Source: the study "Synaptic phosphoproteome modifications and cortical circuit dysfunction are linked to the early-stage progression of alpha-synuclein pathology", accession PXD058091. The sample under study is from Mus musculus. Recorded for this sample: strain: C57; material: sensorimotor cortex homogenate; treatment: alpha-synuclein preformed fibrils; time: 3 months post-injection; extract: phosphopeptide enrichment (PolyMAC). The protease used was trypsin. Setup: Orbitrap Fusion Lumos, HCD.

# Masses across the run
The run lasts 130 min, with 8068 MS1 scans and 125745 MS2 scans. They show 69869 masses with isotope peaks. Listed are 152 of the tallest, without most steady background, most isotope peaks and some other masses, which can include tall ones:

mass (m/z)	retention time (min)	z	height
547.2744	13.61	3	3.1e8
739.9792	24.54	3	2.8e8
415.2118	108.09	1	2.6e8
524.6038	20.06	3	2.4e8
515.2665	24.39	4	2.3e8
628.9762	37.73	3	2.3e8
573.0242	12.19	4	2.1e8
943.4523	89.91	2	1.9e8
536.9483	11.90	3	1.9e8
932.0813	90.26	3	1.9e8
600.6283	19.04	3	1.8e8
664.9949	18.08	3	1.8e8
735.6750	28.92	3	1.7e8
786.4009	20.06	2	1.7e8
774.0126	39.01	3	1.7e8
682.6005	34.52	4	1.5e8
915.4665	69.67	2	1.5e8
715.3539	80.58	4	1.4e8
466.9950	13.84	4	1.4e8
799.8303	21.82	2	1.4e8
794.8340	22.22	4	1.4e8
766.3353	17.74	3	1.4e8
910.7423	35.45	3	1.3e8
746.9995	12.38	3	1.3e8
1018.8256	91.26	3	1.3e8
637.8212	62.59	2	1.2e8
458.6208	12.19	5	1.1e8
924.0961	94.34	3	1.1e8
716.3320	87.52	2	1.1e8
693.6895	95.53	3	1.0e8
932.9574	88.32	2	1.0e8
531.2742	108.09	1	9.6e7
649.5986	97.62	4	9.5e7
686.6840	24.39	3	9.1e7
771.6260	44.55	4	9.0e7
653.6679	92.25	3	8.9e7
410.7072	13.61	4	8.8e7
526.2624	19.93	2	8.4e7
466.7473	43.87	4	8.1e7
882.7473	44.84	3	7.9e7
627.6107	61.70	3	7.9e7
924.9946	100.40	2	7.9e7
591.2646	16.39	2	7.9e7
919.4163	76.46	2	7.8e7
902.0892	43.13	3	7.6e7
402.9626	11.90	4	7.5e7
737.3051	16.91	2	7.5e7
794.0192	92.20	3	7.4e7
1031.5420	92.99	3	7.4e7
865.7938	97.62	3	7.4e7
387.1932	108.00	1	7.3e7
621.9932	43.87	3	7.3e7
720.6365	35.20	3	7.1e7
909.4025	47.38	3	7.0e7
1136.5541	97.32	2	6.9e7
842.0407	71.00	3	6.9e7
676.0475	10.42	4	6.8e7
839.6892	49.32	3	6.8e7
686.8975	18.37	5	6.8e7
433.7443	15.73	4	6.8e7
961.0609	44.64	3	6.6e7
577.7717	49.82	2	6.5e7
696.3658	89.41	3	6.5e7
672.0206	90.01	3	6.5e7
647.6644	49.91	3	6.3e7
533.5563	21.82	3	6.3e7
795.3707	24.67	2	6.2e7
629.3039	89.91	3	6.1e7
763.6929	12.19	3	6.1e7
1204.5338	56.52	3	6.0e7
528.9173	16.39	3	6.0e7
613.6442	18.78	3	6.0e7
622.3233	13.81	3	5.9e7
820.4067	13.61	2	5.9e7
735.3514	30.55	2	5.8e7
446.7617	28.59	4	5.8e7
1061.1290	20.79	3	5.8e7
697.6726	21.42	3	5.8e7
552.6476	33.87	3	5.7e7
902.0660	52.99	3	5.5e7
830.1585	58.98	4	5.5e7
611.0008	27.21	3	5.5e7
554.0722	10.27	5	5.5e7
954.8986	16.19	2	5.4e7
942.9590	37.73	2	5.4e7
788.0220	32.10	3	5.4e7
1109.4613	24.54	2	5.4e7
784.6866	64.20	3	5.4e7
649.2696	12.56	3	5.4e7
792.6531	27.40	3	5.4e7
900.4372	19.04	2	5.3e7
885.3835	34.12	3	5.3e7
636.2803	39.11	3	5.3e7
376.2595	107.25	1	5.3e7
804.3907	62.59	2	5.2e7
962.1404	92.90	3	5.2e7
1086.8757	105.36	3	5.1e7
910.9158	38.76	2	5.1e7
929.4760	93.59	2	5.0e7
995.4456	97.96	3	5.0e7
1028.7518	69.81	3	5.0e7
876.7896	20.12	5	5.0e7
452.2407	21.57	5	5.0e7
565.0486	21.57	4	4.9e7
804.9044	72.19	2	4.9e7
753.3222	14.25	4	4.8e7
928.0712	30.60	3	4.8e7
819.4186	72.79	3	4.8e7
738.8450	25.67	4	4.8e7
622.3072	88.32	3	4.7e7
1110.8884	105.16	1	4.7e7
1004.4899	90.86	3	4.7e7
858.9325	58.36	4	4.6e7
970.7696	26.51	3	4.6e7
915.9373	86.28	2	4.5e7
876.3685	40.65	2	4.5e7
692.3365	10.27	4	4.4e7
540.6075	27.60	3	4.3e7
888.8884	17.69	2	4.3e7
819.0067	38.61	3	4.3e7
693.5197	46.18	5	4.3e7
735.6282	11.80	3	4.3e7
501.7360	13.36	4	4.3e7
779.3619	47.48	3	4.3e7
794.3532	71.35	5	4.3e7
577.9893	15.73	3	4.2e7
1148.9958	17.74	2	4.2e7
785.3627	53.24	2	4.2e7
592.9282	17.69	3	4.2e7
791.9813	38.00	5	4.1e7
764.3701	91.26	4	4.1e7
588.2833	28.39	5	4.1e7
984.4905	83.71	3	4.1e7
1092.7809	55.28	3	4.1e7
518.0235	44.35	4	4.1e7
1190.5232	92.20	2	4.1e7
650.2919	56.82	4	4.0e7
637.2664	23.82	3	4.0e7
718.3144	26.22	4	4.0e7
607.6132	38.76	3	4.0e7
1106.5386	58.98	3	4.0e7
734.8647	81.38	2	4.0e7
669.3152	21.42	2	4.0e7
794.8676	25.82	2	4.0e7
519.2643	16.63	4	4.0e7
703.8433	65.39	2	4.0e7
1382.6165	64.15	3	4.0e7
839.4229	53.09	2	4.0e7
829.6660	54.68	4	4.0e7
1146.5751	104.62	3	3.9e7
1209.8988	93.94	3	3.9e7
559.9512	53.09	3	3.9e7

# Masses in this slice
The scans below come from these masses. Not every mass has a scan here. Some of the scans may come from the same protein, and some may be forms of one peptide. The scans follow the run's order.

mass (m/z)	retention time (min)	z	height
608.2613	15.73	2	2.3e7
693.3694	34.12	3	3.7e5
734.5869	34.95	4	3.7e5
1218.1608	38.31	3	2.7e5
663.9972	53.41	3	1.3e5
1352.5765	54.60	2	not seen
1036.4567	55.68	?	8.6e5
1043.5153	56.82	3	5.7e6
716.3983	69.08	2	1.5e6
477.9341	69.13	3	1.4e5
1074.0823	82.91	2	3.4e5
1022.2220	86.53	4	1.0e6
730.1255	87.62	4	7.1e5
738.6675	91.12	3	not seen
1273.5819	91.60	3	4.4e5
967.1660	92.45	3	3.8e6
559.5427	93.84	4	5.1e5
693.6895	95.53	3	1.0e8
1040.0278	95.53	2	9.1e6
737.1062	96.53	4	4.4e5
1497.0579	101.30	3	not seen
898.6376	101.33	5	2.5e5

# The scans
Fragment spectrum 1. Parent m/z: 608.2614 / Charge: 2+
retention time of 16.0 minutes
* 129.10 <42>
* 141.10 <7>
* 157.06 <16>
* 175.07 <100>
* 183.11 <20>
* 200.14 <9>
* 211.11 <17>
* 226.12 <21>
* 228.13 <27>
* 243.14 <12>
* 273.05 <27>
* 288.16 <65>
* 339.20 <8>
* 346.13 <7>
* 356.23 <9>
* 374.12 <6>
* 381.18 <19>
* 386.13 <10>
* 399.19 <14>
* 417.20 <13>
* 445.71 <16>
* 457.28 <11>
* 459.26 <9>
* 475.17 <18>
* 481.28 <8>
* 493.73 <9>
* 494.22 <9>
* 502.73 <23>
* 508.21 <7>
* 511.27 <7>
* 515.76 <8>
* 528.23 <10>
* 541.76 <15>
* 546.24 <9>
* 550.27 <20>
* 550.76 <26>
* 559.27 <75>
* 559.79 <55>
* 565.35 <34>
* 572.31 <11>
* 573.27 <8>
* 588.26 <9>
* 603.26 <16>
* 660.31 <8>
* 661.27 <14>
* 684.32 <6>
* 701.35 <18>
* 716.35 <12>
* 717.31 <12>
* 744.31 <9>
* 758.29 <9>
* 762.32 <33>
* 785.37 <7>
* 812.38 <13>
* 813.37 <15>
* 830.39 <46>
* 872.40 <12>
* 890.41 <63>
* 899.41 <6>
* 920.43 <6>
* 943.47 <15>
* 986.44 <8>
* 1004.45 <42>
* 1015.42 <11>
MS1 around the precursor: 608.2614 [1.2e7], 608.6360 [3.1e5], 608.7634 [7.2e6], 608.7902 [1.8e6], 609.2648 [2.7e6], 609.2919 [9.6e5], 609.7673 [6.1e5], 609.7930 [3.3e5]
Best hit: LNKTDEEIS[+79.9663]S
ID confidence: 75%
Not ruled out: LNKTDEEISS[+79.9663] (confidence 20%)
Same sequence; the site is what is uncertain.
Ion assignments for the first candidate: 175.07 y2-H3PO4, 200.14 a2, 211.11 b2-NH3, 228.13 b2, 243.14 internal NK, 273.05 y2, 288.16 y3-H3PO4, 339.20 b3-NH3, 346.13 internal TDE, 356.23 b3, 374.12 internal DEE, 386.13 y3, 417.20 y4-H3PO4, 445.71 y8-H3PO4²⁺, 457.28 b4, 475.17 internal TDEE, 502.73 y9-H3PO4²⁺, 546.24 y5-H3PO4, 559.27 parent-H3PO4²⁺, 572.31 b5, 661.27 y6-H3PO4, 684.32 b6-NH3, 701.35 b6, 762.32 y7-H3PO4, 812.38 b7-H2O, 813.37 b7-NH3, 830.39 b7, 890.41 y8-H3PO4, 943.47 b8, 1004.45 y9-H3PO4

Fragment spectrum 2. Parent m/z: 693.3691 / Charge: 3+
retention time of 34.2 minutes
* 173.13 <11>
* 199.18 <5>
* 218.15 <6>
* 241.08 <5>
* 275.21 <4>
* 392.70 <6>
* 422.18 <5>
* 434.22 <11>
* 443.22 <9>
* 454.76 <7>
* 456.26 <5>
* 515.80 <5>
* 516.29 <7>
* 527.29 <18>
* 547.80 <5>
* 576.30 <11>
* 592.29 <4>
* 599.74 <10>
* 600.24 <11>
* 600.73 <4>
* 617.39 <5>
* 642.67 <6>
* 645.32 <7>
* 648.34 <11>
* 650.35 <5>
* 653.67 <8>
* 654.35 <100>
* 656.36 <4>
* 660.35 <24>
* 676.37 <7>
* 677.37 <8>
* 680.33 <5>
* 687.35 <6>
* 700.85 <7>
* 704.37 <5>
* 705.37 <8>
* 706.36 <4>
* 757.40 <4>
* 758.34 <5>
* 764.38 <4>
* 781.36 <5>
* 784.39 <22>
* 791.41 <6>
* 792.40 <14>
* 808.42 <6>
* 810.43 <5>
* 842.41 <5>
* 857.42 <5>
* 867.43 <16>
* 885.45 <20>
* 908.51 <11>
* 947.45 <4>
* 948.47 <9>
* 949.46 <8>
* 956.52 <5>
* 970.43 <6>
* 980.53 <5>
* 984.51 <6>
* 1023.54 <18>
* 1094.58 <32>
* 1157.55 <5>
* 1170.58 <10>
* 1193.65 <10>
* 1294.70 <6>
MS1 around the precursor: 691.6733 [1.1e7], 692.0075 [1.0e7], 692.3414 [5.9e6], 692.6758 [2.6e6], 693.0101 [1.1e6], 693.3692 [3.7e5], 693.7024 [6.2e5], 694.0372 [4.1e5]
Best hit: RVEAAQETVADYQQTIKK
ID confidence: 99%
Not ruled out: n/a
Ion assignments: 275.21 y2, 392.70 b7²⁺, 434.22 b8-H2O²⁺, 443.22 b8²⁺, 454.76 y7²⁺, 456.26 b4, 527.29 b5, 547.80 y9²⁺, 617.39 y5, 784.39 b7, 867.43 b8-H2O, 885.45 b8, 908.51 y7, 956.52 a9, 984.51 b9, 1023.54 y8, 1094.58 y9, 1170.58 b11, 1193.65 y10, 1294.70 y11

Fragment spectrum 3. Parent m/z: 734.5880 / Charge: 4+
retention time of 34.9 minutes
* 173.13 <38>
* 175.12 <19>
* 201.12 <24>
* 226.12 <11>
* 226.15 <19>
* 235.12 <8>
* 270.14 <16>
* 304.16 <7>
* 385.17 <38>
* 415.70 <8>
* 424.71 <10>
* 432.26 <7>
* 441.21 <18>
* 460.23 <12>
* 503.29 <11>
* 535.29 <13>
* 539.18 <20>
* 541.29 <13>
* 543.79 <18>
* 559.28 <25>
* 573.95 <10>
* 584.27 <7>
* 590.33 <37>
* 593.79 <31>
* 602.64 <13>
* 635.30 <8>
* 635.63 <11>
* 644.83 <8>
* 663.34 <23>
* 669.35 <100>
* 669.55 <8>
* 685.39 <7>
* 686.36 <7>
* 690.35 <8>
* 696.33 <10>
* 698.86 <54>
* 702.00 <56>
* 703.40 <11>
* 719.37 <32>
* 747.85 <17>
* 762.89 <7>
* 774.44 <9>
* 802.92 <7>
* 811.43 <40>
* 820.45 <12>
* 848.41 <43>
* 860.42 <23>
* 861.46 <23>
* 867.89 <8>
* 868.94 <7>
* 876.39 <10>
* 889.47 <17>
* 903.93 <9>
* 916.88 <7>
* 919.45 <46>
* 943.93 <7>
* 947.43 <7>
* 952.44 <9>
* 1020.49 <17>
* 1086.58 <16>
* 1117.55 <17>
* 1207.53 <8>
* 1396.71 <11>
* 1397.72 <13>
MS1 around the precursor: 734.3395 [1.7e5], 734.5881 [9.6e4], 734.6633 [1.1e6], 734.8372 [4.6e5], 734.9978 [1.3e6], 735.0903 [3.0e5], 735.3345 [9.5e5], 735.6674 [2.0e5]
Best hit: KQS[+79.9663]DPHSMDRDGQTVSPQSATNLEVK
ID confidence: 35%
Not ruled out: KQSDPHSMDRDGQTVS[+79.9663]PQSATNLEVK (confidence 15%)
Same sequence; the site is what is uncertain.
Ion assignments for the first candidate: 441.21 b4-H3PO4, 535.29 y10-NH3²⁺, 539.18 b4, 543.79 y10²⁺, 685.39 y6-H2O, 703.40 y6, 774.44 y7, 861.46 y8, 876.39 b16-H3PO4²⁺, 916.88 b16-NH3²⁺, 1086.58 y10

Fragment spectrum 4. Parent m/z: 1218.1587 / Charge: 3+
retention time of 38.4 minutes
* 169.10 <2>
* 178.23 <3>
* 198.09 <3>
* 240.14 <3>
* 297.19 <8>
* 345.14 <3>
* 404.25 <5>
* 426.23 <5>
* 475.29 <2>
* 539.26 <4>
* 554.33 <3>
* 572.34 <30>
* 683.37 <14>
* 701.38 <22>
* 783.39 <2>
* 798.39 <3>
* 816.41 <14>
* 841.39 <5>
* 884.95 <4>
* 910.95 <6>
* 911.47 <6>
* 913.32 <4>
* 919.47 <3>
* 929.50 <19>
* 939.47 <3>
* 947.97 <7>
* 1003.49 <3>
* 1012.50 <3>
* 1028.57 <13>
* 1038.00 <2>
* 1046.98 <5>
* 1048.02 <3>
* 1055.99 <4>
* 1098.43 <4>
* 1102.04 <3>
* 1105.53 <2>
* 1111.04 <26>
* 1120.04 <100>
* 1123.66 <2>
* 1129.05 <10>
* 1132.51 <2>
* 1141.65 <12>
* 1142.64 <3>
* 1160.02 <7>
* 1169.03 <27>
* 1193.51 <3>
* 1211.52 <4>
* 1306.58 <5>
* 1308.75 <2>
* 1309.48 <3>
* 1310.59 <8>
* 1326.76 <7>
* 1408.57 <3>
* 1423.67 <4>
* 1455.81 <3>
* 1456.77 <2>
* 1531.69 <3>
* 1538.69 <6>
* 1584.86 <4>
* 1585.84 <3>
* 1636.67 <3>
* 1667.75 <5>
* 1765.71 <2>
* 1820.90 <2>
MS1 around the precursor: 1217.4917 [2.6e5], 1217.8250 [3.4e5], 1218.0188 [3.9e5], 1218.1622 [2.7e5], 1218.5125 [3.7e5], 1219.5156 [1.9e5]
Best hit: QGGY[+79.9663]SSQSNYSSPGSSQSYSGPASSYQSSQGGYSR selected as M+2
ID confidence: 15%
Not ruled out: QGGYSSQSNY[+79.9663]SSPGSSQSYSGPASSYQSSQGGYSR selected as M+2 (confidence 5%); QGGYSSQSNYSS[+79.9663]PGSSQSYSGPASSYQSSQGGYSR selected as M+2 (confidence 5%); QGGYS[+79.9663]SQSNYSSPGSSQSYSGPASSYQSSQGGYSR selected as M+2 (confidence 5%)
Same sequence; the site is what is uncertain.
Ion assignments for the first candidate: 539.26 y5, 841.39 y8, 1132.51 y10, 1306.58 y12, 1531.69 y15

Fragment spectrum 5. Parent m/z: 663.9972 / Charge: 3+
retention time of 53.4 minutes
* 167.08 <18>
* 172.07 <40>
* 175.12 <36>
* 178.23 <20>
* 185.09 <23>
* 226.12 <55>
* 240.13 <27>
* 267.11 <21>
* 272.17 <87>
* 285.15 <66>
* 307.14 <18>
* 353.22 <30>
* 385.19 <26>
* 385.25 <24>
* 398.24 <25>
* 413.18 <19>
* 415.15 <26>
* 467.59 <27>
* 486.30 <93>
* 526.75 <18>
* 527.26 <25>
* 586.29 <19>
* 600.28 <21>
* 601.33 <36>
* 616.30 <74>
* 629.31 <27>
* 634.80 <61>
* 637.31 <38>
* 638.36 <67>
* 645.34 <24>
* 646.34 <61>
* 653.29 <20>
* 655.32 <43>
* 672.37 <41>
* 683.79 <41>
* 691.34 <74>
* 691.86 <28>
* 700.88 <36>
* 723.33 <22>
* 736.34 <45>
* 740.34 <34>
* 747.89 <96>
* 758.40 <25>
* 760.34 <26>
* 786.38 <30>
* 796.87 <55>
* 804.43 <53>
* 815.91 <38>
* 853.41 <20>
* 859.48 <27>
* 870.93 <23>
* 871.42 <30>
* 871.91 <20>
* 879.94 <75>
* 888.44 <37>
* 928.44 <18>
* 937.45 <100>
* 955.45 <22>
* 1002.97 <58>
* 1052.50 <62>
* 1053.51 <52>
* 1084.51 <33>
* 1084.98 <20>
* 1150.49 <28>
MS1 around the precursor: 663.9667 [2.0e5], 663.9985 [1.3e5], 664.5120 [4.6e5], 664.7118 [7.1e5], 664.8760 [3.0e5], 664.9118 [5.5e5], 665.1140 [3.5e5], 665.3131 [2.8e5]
Best hit: GNIILIPERSNS[+79.9663]PENTR
ID confidence: 90%
Not ruled out: GNIILIPERS[+79.9663]NSPENTR (confidence 10%)
Same sequence; the site is what is uncertain.
Ion assignments for the first candidate: 172.07 b2, 175.12 y1, 285.15 b3, 398.24 b4, 616.30 y5, 634.80 y11-H3PO4²⁺, 683.79 y11²⁺, 691.34 y12-H3PO4²⁺, 740.34 y12²⁺, 747.89 y13-H3PO4²⁺, 796.87 y13²⁺, 804.43 y14-H3PO4²⁺, 853.41 y14²⁺

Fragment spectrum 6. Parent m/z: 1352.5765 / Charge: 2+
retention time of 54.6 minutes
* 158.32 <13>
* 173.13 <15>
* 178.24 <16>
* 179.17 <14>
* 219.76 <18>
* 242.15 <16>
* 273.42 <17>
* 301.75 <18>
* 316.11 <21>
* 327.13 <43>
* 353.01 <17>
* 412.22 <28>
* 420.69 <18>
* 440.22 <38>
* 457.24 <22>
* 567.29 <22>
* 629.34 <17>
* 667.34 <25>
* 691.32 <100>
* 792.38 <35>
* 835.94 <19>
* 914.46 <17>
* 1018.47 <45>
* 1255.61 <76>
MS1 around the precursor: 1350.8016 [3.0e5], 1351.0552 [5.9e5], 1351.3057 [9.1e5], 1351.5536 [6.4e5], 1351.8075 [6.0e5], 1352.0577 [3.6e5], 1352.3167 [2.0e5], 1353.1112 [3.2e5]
Best hit: [-17.0265]-QSQIQVFEDGADTTS[+79.9663]LETPDSSASK
ID confidence: 35%
Not ruled out: [-17.0265]-QSQIQVFEDGADT[+79.9663]TSLETPDSSASK (confidence 10%); [-17.0265]-QSQIQVFEDGADTT[+79.9663]SLETPDSSASK (confidence 10%)
Same sequence; the site is what is uncertain.
Ion assignments for the first candidate: 327.13 b3, 412.22 a4, 440.22 b4, 457.24 internal SQIQ, 667.34 b6, 691.32 y7, 792.38 y8

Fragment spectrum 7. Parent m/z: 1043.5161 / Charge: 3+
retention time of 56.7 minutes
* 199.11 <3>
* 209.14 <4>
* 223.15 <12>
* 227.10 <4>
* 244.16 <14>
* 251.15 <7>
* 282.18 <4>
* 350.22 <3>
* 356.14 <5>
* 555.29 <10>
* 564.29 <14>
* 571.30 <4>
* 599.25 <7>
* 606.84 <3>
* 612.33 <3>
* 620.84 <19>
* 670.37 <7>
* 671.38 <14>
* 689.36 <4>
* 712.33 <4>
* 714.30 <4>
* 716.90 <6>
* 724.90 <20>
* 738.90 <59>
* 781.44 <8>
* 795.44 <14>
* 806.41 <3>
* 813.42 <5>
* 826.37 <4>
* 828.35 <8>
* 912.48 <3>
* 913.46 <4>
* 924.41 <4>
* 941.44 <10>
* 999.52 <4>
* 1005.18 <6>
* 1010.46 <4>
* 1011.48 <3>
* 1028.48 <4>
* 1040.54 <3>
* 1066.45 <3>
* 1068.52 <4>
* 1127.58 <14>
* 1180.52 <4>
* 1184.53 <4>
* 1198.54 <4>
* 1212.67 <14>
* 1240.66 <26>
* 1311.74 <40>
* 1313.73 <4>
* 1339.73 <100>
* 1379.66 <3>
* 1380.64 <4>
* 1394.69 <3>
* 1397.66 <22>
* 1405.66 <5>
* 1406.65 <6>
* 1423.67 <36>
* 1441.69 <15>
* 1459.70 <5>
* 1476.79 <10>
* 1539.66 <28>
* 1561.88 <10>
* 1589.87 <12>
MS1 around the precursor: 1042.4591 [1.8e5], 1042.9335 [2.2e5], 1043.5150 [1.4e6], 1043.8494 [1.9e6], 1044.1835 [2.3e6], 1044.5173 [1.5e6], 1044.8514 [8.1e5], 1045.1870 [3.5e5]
Best hit: VSIQSRPGSSQLVHIPEETQENISTS[+79.9663]PK
ID confidence: 70%
Not ruled out: VSIQSRPGSSQLVHIPEETQENIS[+79.9663]TSPK (confidence 10%); VSIQSRPGSSQLVHIPEETQENIST[+79.9663]SPK (confidence 5%)
Same sequence; the site is what is uncertain.
Ion assignments for the first candidate: 199.11 internal PE-CO, 223.15 internal HI-CO, 227.10 internal PE, 244.16 y2, 251.15 internal HI, 282.18 b3-H2O, 350.22 internal LVH, 356.14 internal PEE, 555.29 b11-H2O²⁺, 564.29 b11²⁺, 599.25 y5, 612.33 b12-NH3²⁺, 620.84 b12²⁺, 670.37 b13²⁺, 671.38 b6, 712.33 y6, 714.30 internal PEETQE, 738.90 b14²⁺, 795.44 b15²⁺, 826.37 y7, 912.48 b9, 999.52 b10, 1066.45 y9-NH3, 1127.58 b11, 1184.53 y10, 1212.67 a12, 1240.66 b12, 1311.74 a13, 1339.73 b13, 1406.65 y25-NH3²⁺, 1441.69 y13-H3PO4, 1476.79 b14, 1539.66 y13, 1561.88 a15, 1589.87 b15

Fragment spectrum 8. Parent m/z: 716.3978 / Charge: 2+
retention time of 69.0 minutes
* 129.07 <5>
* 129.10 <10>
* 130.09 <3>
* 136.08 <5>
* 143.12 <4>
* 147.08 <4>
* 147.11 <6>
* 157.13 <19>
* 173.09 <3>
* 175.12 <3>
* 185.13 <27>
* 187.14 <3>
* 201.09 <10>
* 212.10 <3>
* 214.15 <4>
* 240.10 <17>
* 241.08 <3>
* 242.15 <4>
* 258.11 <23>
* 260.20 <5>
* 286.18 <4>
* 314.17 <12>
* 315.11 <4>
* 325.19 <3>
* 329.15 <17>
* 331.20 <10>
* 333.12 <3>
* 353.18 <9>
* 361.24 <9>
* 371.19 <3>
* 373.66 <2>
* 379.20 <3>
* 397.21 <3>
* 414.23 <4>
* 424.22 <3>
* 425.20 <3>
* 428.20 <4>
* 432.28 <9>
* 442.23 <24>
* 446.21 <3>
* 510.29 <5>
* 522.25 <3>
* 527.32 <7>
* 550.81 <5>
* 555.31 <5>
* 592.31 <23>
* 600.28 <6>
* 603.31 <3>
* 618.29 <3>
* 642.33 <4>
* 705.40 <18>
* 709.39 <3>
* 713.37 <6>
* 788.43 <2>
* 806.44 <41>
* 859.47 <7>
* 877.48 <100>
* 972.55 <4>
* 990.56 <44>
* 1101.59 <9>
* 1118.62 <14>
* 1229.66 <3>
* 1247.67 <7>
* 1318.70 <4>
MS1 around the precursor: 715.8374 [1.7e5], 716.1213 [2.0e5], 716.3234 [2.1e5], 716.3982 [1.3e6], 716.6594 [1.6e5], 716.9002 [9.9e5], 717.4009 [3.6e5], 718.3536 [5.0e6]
Best hit: LAEQIATLC[+57.0215]ATLK
ID confidence: 99%
Not ruled out: n/a
Ion assignments: 129.10 y1-H2O, 130.09 y1-NH3, 147.11 y1, 157.13 a2, 173.09 internal AT, 185.13 b2, 201.09 internal AE, 214.15 internal QI-CO, 240.10 internal EQ-H2O, 242.15 internal QI, 258.11 internal EQ, 260.20 y2, 286.18 a3, 314.17 b3, 315.11 internal C[+57.0215]AT-H2O, 329.15 internal AEQ, 333.12 internal C[+57.0215]AT, 353.18 internal EQI-H2O, 361.24 y3, 371.19 internal EQI, 414.23 a4, 424.22 b4-H2O, 425.20 b4-NH3, 432.28 y4, 442.23 b4, 446.21 internal ATLC[+57.0215], 527.32 a5, 550.81 y10-H2O²⁺, 555.31 b5, 592.31 y5, 705.40 y6, 709.39 b7-H2O, 788.43 y7-H2O, 806.44 y7, 859.47 y8-H2O, 877.48 y8, 972.55 y9-H2O, 990.56 y9, 1101.59 y10-NH3, 1118.62 y10, 1229.66 y11-H2O, 1247.67 y11, 1318.70 y12

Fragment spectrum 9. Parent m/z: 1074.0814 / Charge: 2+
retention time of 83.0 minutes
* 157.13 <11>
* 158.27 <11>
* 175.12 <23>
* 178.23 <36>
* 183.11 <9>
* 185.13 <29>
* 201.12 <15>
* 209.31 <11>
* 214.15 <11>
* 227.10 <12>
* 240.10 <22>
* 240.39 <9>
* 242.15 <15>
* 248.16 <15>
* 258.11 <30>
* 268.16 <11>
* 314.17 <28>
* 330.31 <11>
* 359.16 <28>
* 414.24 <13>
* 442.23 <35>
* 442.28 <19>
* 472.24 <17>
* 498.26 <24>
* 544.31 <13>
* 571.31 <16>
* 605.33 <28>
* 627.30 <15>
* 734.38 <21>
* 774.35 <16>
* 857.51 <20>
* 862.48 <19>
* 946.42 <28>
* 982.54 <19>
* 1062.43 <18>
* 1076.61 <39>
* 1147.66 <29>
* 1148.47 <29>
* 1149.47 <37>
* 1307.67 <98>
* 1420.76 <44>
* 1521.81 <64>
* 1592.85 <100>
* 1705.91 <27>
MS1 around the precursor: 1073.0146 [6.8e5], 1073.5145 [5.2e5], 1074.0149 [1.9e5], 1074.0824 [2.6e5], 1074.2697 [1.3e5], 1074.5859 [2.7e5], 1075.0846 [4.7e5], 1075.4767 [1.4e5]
Relative to scan 8, this peptide measures about 715.37 Da heavier. The peaks in common include that scan's b2, b3 and b4. Shifted by that mass: that scan's y1 to 862.48 (y7 here), y3 to 1076.61 (y9 here), y4 to 1147.66 (y10 here), y5 to 1307.67 (y11 here), y6 to 1420.76 (y12 here).
Best hit: LAEQIATLC[+57.0215]ATLKEYPAVR
ID confidence: 99%
Not ruled out: n/a
Ion assignments: 157.13 a2, 175.12 y1, 185.13 b2, 214.15 internal QI-CO, 240.10 internal EQ-H2O, 242.15 internal QI, 258.11 internal EQ, 268.16 internal PAV, 314.17 b3, 442.23 b4, 442.28 y4, 605.33 y5, 734.38 y6, 862.48 y7, 1076.61 y9, 1147.66 y10, 1307.67 y11, 1420.76 y12, 1521.81 y13, 1592.85 y14, 1705.91 b15

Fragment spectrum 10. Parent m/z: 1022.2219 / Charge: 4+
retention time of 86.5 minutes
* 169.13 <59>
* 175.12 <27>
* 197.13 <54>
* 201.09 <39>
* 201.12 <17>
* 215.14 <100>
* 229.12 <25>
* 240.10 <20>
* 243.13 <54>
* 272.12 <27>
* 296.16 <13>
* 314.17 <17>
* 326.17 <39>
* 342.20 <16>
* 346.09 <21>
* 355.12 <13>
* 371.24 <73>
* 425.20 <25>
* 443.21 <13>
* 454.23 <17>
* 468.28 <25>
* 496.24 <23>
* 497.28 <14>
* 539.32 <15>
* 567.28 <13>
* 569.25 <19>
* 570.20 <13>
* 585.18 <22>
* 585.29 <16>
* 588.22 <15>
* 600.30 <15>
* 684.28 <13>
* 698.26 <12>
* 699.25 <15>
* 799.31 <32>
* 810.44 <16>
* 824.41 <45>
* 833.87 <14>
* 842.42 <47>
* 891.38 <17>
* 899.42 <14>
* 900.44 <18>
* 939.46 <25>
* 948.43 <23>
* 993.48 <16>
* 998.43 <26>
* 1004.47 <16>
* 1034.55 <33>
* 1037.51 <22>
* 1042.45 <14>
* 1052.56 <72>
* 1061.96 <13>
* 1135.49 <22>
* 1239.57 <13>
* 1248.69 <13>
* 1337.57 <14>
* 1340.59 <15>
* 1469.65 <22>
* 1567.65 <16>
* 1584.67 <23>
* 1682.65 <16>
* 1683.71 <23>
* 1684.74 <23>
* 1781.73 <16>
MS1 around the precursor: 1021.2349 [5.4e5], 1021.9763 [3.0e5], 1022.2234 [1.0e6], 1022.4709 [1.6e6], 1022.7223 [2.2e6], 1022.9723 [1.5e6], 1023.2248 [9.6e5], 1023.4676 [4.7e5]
Best hit: ELAEAAKEPLPVEQDDDIEVIVDETSDHTEETS[+79.9663]PVR
ID confidence: 60%
Not ruled out: ELAEAAKEPLPVEQDDDIEVIVDETSDHTEET[+79.9663]SPVR (confidence 15%); ELAEAAKEPLPVEQDDDIEVIVDETSDHT[+79.9663]EETSPVR (confidence 10%)
Same sequence; the site is what is uncertain.
Ion assignments for the first candidate: 169.13 internal PV-CO, 175.12 y1, 197.13 internal PV, 201.09 internal AE, 201.12 internal VE-CO, 215.14 a2, 229.12 internal VE, 243.13 b2, 272.12 internal AEA, 296.16 b3-H2O, 314.17 b3, 326.17 internal PVE, 342.20 internal IEV, 346.09 internal DDD, 371.24 y3, 425.20 b4-H2O, 443.21 b4, 454.23 internal PVEQ, 468.28 internal KEPL, 496.24 b5-H2O, 567.28 b6-H2O, 569.25 internal PVEQD, 585.29 b6, 684.28 internal PVEQDD, 824.41 b8-H2O, 842.42 b8, 891.38 y15²⁺, 900.44 y8-H3PO4, 998.43 y8, 1034.55 b10-H2O, 1037.51 y9-H3PO4, 1052.56 b10, 1061.96 y18²⁺, 1135.49 y9, 1239.57 y11-H3PO4, 1248.69 b12, 1340.59 y12-H3PO4, 1469.65 y13-H3PO4, 1567.65 y13, 1584.67 y14-H3PO4, 1682.65 y14, 1781.73 y15

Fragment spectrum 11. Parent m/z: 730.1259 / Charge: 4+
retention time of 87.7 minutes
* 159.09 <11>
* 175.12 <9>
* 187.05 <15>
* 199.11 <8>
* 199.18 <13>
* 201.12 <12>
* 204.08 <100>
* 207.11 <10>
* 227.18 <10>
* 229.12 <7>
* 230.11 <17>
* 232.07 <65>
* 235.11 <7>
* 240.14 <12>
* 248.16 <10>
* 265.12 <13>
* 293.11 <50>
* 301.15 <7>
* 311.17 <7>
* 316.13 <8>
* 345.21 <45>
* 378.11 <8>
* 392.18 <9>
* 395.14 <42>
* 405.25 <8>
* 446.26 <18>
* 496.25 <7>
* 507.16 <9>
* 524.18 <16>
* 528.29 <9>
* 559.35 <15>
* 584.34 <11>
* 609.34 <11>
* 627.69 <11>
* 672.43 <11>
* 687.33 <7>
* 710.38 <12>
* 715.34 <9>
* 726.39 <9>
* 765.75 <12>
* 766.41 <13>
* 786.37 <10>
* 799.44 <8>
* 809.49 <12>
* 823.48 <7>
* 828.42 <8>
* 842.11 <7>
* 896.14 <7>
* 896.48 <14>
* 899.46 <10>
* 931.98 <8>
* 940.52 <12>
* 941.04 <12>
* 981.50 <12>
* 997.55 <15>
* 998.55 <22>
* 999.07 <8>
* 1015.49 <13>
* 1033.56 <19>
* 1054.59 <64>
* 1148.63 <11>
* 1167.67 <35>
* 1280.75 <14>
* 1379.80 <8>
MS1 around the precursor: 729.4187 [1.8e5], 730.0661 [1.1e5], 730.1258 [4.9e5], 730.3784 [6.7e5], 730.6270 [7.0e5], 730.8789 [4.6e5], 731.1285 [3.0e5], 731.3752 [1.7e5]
Best hit: C[+57.0215]AYEVTQAN[+0.9840]GKWEVLIGSTHILTPTK
ID confidence: 70%
Not ruled out: C[+57.0215]AYEVTQANGKWEVLIGSTHILTPTK selected as M+1 (confidence 10%)
Deamidation and a 13C precursor both add about 1 Da.
Ion assignments for the first candidate: 159.09 W immonium, 199.11 internal TP, 199.18 internal LI-CO, 201.12 internal VT, 204.08 a2, 207.11 internal AY-CO, 227.18 internal LI, 229.12 internal EV, 230.11 internal TQ, 232.07 b2, 235.11 internal AY, 248.16 y2, 265.12 internal YE-CO, 293.11 internal YE, 301.15 internal TQA, 316.13 internal WE, 345.21 y3, 392.18 internal YEV, 395.14 b3, 405.25 y7²⁺, 446.26 y4, 524.18 b4, 559.35 y5, 584.34 y11²⁺, 672.43 y6, 765.75 y21³⁺, 809.49 y7, 896.14 y24³⁺, 896.48 y24³⁺+i, 1033.56 y19²⁺, 1054.59 y10, 1167.67 y11, 1280.75 y12

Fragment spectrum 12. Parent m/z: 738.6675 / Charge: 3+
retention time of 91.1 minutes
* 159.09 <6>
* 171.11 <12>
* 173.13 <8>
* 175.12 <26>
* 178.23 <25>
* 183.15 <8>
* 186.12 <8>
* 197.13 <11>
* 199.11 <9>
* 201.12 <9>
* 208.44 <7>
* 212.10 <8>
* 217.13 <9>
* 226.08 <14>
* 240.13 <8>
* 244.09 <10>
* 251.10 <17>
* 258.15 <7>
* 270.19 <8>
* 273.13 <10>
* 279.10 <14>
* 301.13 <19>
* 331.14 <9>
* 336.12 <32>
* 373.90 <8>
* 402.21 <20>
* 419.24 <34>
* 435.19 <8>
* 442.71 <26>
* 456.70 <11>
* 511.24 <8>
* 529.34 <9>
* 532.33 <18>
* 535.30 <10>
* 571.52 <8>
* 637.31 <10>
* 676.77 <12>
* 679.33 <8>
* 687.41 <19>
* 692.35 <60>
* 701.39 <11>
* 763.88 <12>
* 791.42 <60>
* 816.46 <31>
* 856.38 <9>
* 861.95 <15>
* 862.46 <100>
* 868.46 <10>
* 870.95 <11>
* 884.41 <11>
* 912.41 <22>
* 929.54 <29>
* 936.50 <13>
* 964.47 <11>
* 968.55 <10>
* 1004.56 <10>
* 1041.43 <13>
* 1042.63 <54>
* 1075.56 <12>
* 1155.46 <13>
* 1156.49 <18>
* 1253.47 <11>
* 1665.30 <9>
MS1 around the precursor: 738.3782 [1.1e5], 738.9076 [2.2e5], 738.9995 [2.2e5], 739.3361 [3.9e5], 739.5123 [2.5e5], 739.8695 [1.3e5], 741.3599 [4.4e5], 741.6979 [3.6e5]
Best hit: YHWQDS[+79.9663]LENVAVC[+57.0215]LPFR
ID confidence: 99%
Not ruled out: n/a
Ion assignments: 159.09 W immonium, 171.11 internal VA, 175.12 y1, 244.09 internal QD, 273.13 a2, 301.13 b2, 331.14 internal AVC[+57.0215], 402.21 y3-NH3, 419.24 y3, 456.70 b7-H3PO4²⁺, 532.33 y4, 676.77 b10²⁺, 692.35 y5, 791.42 y6, 862.46 y7, 912.41 b7-H3PO4, 1041.43 b8-H3PO4, 1075.56 y9, 1253.47 b9
Apparently also in the isolation window: DYGVLLESAGIALR, charge 2, m/z 738.91; its peaks: 279.10 b2, 336.12 b3, 435.19 b4, 529.34 y5, 687.41 y7, 816.46 y8, 929.54 y9, 1042.63 y10

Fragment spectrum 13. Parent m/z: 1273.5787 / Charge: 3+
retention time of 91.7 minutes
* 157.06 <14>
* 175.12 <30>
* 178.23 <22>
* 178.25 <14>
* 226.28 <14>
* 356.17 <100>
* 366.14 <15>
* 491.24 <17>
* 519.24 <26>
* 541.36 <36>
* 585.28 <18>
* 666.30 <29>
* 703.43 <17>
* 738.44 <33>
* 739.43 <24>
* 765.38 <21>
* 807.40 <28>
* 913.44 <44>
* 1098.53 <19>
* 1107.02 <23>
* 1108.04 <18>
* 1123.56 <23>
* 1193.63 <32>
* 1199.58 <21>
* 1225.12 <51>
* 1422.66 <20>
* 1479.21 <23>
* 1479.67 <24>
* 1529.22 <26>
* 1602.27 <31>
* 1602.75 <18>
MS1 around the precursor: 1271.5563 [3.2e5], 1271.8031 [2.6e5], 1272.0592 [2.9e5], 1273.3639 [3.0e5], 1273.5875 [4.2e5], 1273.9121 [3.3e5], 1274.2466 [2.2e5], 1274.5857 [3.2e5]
Best hit: FAHYFVLC[+57.0215]GIDADSGLEPDELAGENFDQS[+79.9663]PLRR
ID confidence: 90%
Not ruled out: n/a
Ion assignments: 175.12 y1, 356.17 b3, 491.24 a4, 519.24 b4, 541.36 y4, 666.30 b5, 738.44 y6-H3PO4, 765.38 b6, 807.40 y14-H3PO4²⁺, 913.44 y16-H3PO4²⁺, 1098.53 y8, 1199.58 y22-H3PO4²⁺

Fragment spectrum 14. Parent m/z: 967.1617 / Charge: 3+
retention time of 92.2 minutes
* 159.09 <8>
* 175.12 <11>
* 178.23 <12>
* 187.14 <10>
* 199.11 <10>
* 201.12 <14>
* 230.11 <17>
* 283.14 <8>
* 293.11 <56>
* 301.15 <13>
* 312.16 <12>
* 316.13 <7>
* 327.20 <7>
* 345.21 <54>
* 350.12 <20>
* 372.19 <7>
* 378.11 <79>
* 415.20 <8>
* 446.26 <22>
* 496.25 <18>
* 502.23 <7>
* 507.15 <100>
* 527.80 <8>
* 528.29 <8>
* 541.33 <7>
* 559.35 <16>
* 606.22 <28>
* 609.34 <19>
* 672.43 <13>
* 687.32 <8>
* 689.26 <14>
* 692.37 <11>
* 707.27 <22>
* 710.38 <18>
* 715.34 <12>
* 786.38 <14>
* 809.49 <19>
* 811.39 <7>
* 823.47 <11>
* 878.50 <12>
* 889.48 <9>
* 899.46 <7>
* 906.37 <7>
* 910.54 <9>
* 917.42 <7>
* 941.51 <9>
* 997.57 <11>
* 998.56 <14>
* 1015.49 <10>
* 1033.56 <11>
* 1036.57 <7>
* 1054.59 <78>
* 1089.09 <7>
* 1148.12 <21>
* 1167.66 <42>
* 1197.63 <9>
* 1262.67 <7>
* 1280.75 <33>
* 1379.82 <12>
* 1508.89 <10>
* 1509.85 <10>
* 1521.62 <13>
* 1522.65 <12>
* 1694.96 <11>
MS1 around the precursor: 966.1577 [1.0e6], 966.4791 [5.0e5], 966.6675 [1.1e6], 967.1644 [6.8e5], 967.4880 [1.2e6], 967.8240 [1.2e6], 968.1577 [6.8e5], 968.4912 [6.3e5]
Best hit: C[+39.9949]AYEVTQANGKWEVLIGSTHILTPTK
ID confidence: 70%
Not ruled out: n/a
Ion assignments: 159.09 W immonium, 199.11 internal TP, 201.12 internal VT, 230.11 internal TQ, 283.14 internal TQA-H2O, 293.11 internal YE, 301.15 internal TQA, 316.13 internal WE, 327.20 y3-H2O, 345.21 y3, 350.12 a3, 378.11 b3, 415.20 internal WEV, 446.26 y4, 507.15 b4, 527.80 y10²⁺, 541.33 y5-H2O, 559.35 y5, 606.22 b5, 672.43 y6, 689.26 b6-H2O, 707.27 b6, 809.49 y7, 906.37 b8, 910.54 y8, 997.57 y9, 1036.57 y10-H2O, 1054.59 y10, 1167.66 y11, 1280.75 y12, 1379.82 y13, 1694.96 y15

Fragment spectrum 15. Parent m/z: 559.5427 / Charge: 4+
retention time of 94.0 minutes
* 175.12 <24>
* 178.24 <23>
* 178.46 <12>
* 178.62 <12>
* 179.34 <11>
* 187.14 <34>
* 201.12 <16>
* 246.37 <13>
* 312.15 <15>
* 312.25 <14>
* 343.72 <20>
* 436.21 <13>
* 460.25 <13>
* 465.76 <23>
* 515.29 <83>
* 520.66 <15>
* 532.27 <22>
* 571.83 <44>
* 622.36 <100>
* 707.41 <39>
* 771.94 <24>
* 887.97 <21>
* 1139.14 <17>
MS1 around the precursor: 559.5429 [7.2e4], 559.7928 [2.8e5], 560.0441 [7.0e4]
Best hit: MTDIMTEGITIVEDINKRR
ID confidence: 99%
Not ruled out: n/a
Ion assignments: 175.12 y1, 343.72 y5²⁺, 465.76 y7²⁺, 515.29 y8²⁺, 571.83 y9²⁺, 622.36 y10²⁺, 707.41 y12²⁺, 771.94 y13²⁺, 887.97 y15²⁺

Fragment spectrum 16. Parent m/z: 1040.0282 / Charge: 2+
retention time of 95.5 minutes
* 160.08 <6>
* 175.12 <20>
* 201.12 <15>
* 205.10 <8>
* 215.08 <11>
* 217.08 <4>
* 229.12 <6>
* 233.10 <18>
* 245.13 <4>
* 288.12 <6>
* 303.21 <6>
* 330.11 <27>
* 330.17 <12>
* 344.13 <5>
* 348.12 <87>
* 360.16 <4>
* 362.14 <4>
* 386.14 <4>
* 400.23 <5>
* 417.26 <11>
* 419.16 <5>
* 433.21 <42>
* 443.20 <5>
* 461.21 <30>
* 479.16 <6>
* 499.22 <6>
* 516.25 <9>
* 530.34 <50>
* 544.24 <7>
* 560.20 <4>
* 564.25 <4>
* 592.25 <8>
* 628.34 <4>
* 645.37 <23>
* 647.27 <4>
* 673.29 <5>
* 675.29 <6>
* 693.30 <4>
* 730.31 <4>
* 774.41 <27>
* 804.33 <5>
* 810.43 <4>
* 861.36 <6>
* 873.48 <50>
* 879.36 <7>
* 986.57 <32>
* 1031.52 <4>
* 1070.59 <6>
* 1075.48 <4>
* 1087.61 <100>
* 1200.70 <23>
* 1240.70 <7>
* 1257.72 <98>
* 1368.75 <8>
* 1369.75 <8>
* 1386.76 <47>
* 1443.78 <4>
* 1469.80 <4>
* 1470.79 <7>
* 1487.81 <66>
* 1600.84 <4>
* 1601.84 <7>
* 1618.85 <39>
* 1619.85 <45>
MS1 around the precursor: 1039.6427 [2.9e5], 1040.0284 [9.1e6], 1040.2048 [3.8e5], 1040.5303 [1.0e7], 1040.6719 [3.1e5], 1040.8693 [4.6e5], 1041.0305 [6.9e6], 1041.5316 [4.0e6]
Best hit: MTDIMTEGITIVEDINKR
ID confidence: 99%
Not ruled out: n/a
Ion assignments: 175.12 y1, 201.12 internal DI-CO, 205.10 a2, 215.08 b2-H2O, 217.08 internal TD, 229.12 internal DI, 233.10 b2, 245.13 internal IM, 288.12 internal TEG, 303.21 y2, 330.11 b3-H2O, 330.17 internal TDI, 348.12 b3, 360.16 internal DIM, 362.14 internal MTE, 400.23 y3-NH3, 417.26 y3, 419.16 internal MTEG, 433.21 a4, 443.20 b4-H2O, 461.21 b4, 530.34 y4, 564.25 a5, 592.25 b5, 628.34 y5-NH3, 645.37 y5, 675.29 b6-H2O, 693.30 b6, 774.41 y6, 804.33 b7-H2O, 873.48 y7, 879.36 b8, 986.57 y8, 1031.52 parent-NH3²⁺, 1070.59 y9-NH3, 1075.48 b10-H2O, 1087.61 y9, 1200.70 y10, 1240.70 y11-NH3, 1257.72 y11, 1368.75 y12-H2O, 1369.75 y12-NH3, 1386.76 y12, 1469.80 y13-H2O, 1470.79 y13-NH3, 1487.81 y13, 1600.84 y14-H2O, 1601.84 y14-H2O+i, 1618.85 y14, 1619.85 y14+i

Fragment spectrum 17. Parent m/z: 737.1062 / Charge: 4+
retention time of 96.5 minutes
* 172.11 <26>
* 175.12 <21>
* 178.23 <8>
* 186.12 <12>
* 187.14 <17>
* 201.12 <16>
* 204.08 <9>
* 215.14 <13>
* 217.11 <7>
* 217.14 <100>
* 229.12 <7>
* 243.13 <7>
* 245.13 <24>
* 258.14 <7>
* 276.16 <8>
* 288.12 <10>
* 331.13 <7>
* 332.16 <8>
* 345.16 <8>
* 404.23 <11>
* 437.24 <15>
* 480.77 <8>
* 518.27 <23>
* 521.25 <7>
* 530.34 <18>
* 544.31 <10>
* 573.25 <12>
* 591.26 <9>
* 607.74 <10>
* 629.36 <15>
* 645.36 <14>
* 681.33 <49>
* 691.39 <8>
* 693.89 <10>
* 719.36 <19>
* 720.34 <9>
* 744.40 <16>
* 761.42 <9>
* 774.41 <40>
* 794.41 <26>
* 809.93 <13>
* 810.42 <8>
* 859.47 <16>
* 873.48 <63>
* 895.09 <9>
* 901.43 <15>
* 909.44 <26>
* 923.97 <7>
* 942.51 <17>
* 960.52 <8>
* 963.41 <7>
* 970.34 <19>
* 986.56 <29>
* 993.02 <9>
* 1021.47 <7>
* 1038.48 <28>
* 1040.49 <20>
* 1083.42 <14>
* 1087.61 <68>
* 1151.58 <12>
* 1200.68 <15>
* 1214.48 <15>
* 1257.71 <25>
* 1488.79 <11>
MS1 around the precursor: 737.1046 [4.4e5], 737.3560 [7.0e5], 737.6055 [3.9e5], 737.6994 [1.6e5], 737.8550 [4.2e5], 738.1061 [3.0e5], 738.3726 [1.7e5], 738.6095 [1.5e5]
Relative to scan 16, the neutral mass is about 866.35 Da heavier. Shared peaks include scan 16's y4, y5, y6, y7, y8, y9, y10 and y11. Moved by the same mass: scan 16's b3 to 1214.48 (b10 here).
Best hit: MLSSC[+57.0215]C[+57.0215]KMTDIMTEGITIVEDINKR
ID confidence: 99%
Not ruled out: n/a
Ion assignments: 175.12 y1, 187.14 internal IT-CO, 201.12 internal LS, 215.14 internal IT, 217.14 a2, 229.12 internal DI, 245.13 b2, 288.12 internal TEG, 332.16 b3, 437.24 y7²⁺, 530.34 y4, 544.31 y9²⁺, 607.74 b10²⁺, 629.36 y11²⁺, 645.36 y5, 693.89 y12²⁺, 744.40 y13²⁺, 774.41 y6, 809.93 y14²⁺, 873.48 y7, 923.97 y16²⁺, 986.56 y8, 1087.61 y9, 1200.68 y10, 1214.48 b10, 1257.71 y11

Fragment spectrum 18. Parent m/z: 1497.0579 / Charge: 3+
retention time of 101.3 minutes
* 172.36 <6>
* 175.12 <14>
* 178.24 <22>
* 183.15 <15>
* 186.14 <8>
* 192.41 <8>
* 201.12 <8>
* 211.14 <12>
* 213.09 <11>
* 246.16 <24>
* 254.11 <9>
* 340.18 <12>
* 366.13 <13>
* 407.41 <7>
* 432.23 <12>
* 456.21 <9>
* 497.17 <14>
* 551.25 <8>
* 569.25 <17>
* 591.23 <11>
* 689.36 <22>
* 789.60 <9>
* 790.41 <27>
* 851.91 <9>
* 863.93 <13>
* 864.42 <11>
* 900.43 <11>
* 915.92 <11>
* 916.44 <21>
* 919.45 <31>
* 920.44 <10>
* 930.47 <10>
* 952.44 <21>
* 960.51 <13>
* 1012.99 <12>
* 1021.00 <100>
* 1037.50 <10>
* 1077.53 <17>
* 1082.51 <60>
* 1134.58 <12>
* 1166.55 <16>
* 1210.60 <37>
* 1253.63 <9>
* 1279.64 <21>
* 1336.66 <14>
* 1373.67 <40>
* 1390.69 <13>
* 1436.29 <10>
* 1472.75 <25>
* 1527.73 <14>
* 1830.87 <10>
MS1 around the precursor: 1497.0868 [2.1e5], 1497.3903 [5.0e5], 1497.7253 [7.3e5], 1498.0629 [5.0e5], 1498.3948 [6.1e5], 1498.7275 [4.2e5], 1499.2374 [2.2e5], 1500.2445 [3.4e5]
Best hit: GFDPSSPVLHELTFQAMSYDLLPIENDVYKYETSGIGEAR
ID confidence: 90%
Not ruled out: n/a
Ion assignments: 175.12 y1, 183.15 internal LP-CO, 211.14 internal LP, 213.09 internal DP, 246.16 y2, 340.18 internal PIE, 366.13 internal SYD, 432.23 y4, 497.17 internal MSYD, 569.25 internal PIEND, 591.23 b6, 689.36 y7, 790.41 y8, 863.93 b16²⁺, 915.92 y16²⁺, 919.45 y9, 920.44 b17-H2O²⁺, 1021.00 y18²⁺, 1037.50 b10, 1077.53 y19²⁺, 1082.51 y10, 1166.55 b11, 1210.60 y11, 1279.64 b12, 1373.67 y12, 1390.69 y37³⁺, 1472.75 y13, 1527.73 b14, 1830.87 y16

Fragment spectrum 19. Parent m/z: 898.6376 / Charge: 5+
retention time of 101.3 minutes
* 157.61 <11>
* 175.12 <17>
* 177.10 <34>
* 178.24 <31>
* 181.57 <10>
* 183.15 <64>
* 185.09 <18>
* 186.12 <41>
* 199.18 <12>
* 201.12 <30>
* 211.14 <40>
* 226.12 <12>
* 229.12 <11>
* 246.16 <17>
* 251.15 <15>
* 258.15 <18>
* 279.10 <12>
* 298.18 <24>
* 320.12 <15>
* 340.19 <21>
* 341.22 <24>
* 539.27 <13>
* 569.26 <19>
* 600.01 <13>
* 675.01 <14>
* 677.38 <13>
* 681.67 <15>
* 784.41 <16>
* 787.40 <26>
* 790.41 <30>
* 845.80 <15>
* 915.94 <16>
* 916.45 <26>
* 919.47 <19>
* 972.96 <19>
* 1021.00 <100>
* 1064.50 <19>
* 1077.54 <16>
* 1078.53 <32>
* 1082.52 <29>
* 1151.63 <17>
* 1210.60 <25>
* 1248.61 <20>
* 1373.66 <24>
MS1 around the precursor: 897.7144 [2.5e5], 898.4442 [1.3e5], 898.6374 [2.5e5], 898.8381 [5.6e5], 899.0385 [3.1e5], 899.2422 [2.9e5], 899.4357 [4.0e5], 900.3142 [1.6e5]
The same neutral mass as scan 18, in a different charge state and at about the same time. The peaks in common include scan 18's y2, y8, y10, y11, y12, y16²⁺, y18²⁺ and y19²⁺.
Best hit: GFDPSSPVLHELTFQAMSYDLLPIENDVYKYETSGIGEAR
ID confidence: 90%
Not ruled out: n/a
Ion assignments: 175.12 y1, 177.10 a2, 246.16 y2, 258.15 internal SGI, 320.12 b3, 340.19 internal PIE, 569.26 internal PIEND, 790.41 y8, 915.94 y16²⁺, 916.45 y16²⁺+i, 972.96 b18²⁺, 1021.00 y18²⁺, 1064.50 y10-H2O, 1077.54 y19²⁺, 1082.52 y10, 1210.60 y11, 1373.66 y12

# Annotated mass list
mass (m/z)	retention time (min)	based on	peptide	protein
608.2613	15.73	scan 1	LNKTDEEIS[+79.9663]S (site uncertain)	Stxbp1
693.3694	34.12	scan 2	RVEAAQETVADYQQTIKK	Dctn1
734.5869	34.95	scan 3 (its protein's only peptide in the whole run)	KQS[+79.9663]DPHSMDRDGQTVSPQSATNLEVK (only a guess)	Slc4a8, if the peptide is right (rests on one peptide)
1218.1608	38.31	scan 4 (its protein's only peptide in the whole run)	QGGY[+79.9663]SSQSNYSSPGSSQSYSGPASSYQSSQGGYSR selected as M+2 (only a guess)	Ilf3, if the peptide is right (rests on one peptide)
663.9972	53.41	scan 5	GNIILIPERSNS[+79.9663]PENTR (site uncertain)	Plppr4
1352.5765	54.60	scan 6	[-17.0265]-QSQIQVFEDGADTTS[+79.9663]LETPDSSASK (only a guess)	a variant or close relative of Dctn1, if the peptide is right
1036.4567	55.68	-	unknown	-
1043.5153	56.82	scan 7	VSIQSRPGSSQLVHIPEETQENISTS[+79.9663]PK (site uncertain)	Plppr4
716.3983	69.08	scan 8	LAEQIATLC[+57.0215]ATLK	Stxbp1
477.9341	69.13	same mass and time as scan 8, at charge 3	LAEQIATLC[+57.0215]ATLK	Stxbp1
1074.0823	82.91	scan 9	LAEQIATLC[+57.0215]ATLKEYPAVR	Stxbp1
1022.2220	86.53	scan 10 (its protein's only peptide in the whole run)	ELAEAAKEPLPVEQDDDIEVIVDETSDHTEETS[+79.9663]PVR (site uncertain)	Atg16l1 (rests on one peptide)
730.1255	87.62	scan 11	C[+57.0215]AYEVTQAN[+0.9840]GKWEVLIGSTHILTPTK (uncertain)	a variant or close relative of Stxbp1, if the peptide is right
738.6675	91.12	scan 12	YHWQDS[+79.9663]LENVAVC[+57.0215]LPFR	Znf365
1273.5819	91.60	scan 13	FAHYFVLC[+57.0215]GIDADSGLEPDELAGENFDQS[+79.9663]PLRR	Dennd5b
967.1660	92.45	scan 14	C[+39.9949]AYEVTQANGKWEVLIGSTHILTPTK (uncertain)	a variant or close relative of Stxbp1, if the peptide is right
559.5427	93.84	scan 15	MTDIMTEGITIVEDINKRR	Stxbp1
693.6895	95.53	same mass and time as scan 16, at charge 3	MTDIMTEGITIVEDINKR	Stxbp1
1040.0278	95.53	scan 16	MTDIMTEGITIVEDINKR	Stxbp1
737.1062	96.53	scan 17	MLSSC[+57.0215]C[+57.0215]KMTDIMTEGITIVEDINKR	Stxbp1
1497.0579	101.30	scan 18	GFDPSSPVLHELTFQAMSYDLLPIENDVYKYETSGIGEAR	Stxbp1
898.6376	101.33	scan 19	GFDPSSPVLHELTFQAMSYDLLPIENDVYKYETSGIGEAR	Stxbp1

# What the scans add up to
- Scans 1, 8, 9, 15, 16, 17, 18 and 19: 7 peptides of Syntaxin-binding protein 1 (Stxbp1, O08599). These scans cover residues 40-65, 172-190, 236-275 and 585-594 of its 594 residues. Scans 11 and 14 may belong here too.
- Scans 5 and 7: 2 peptides of Phospholipid phosphatase-related protein type 4 (Plppr4, Q7TME0). These scans cover residues 524-551 and 735-751 of its 766 residues.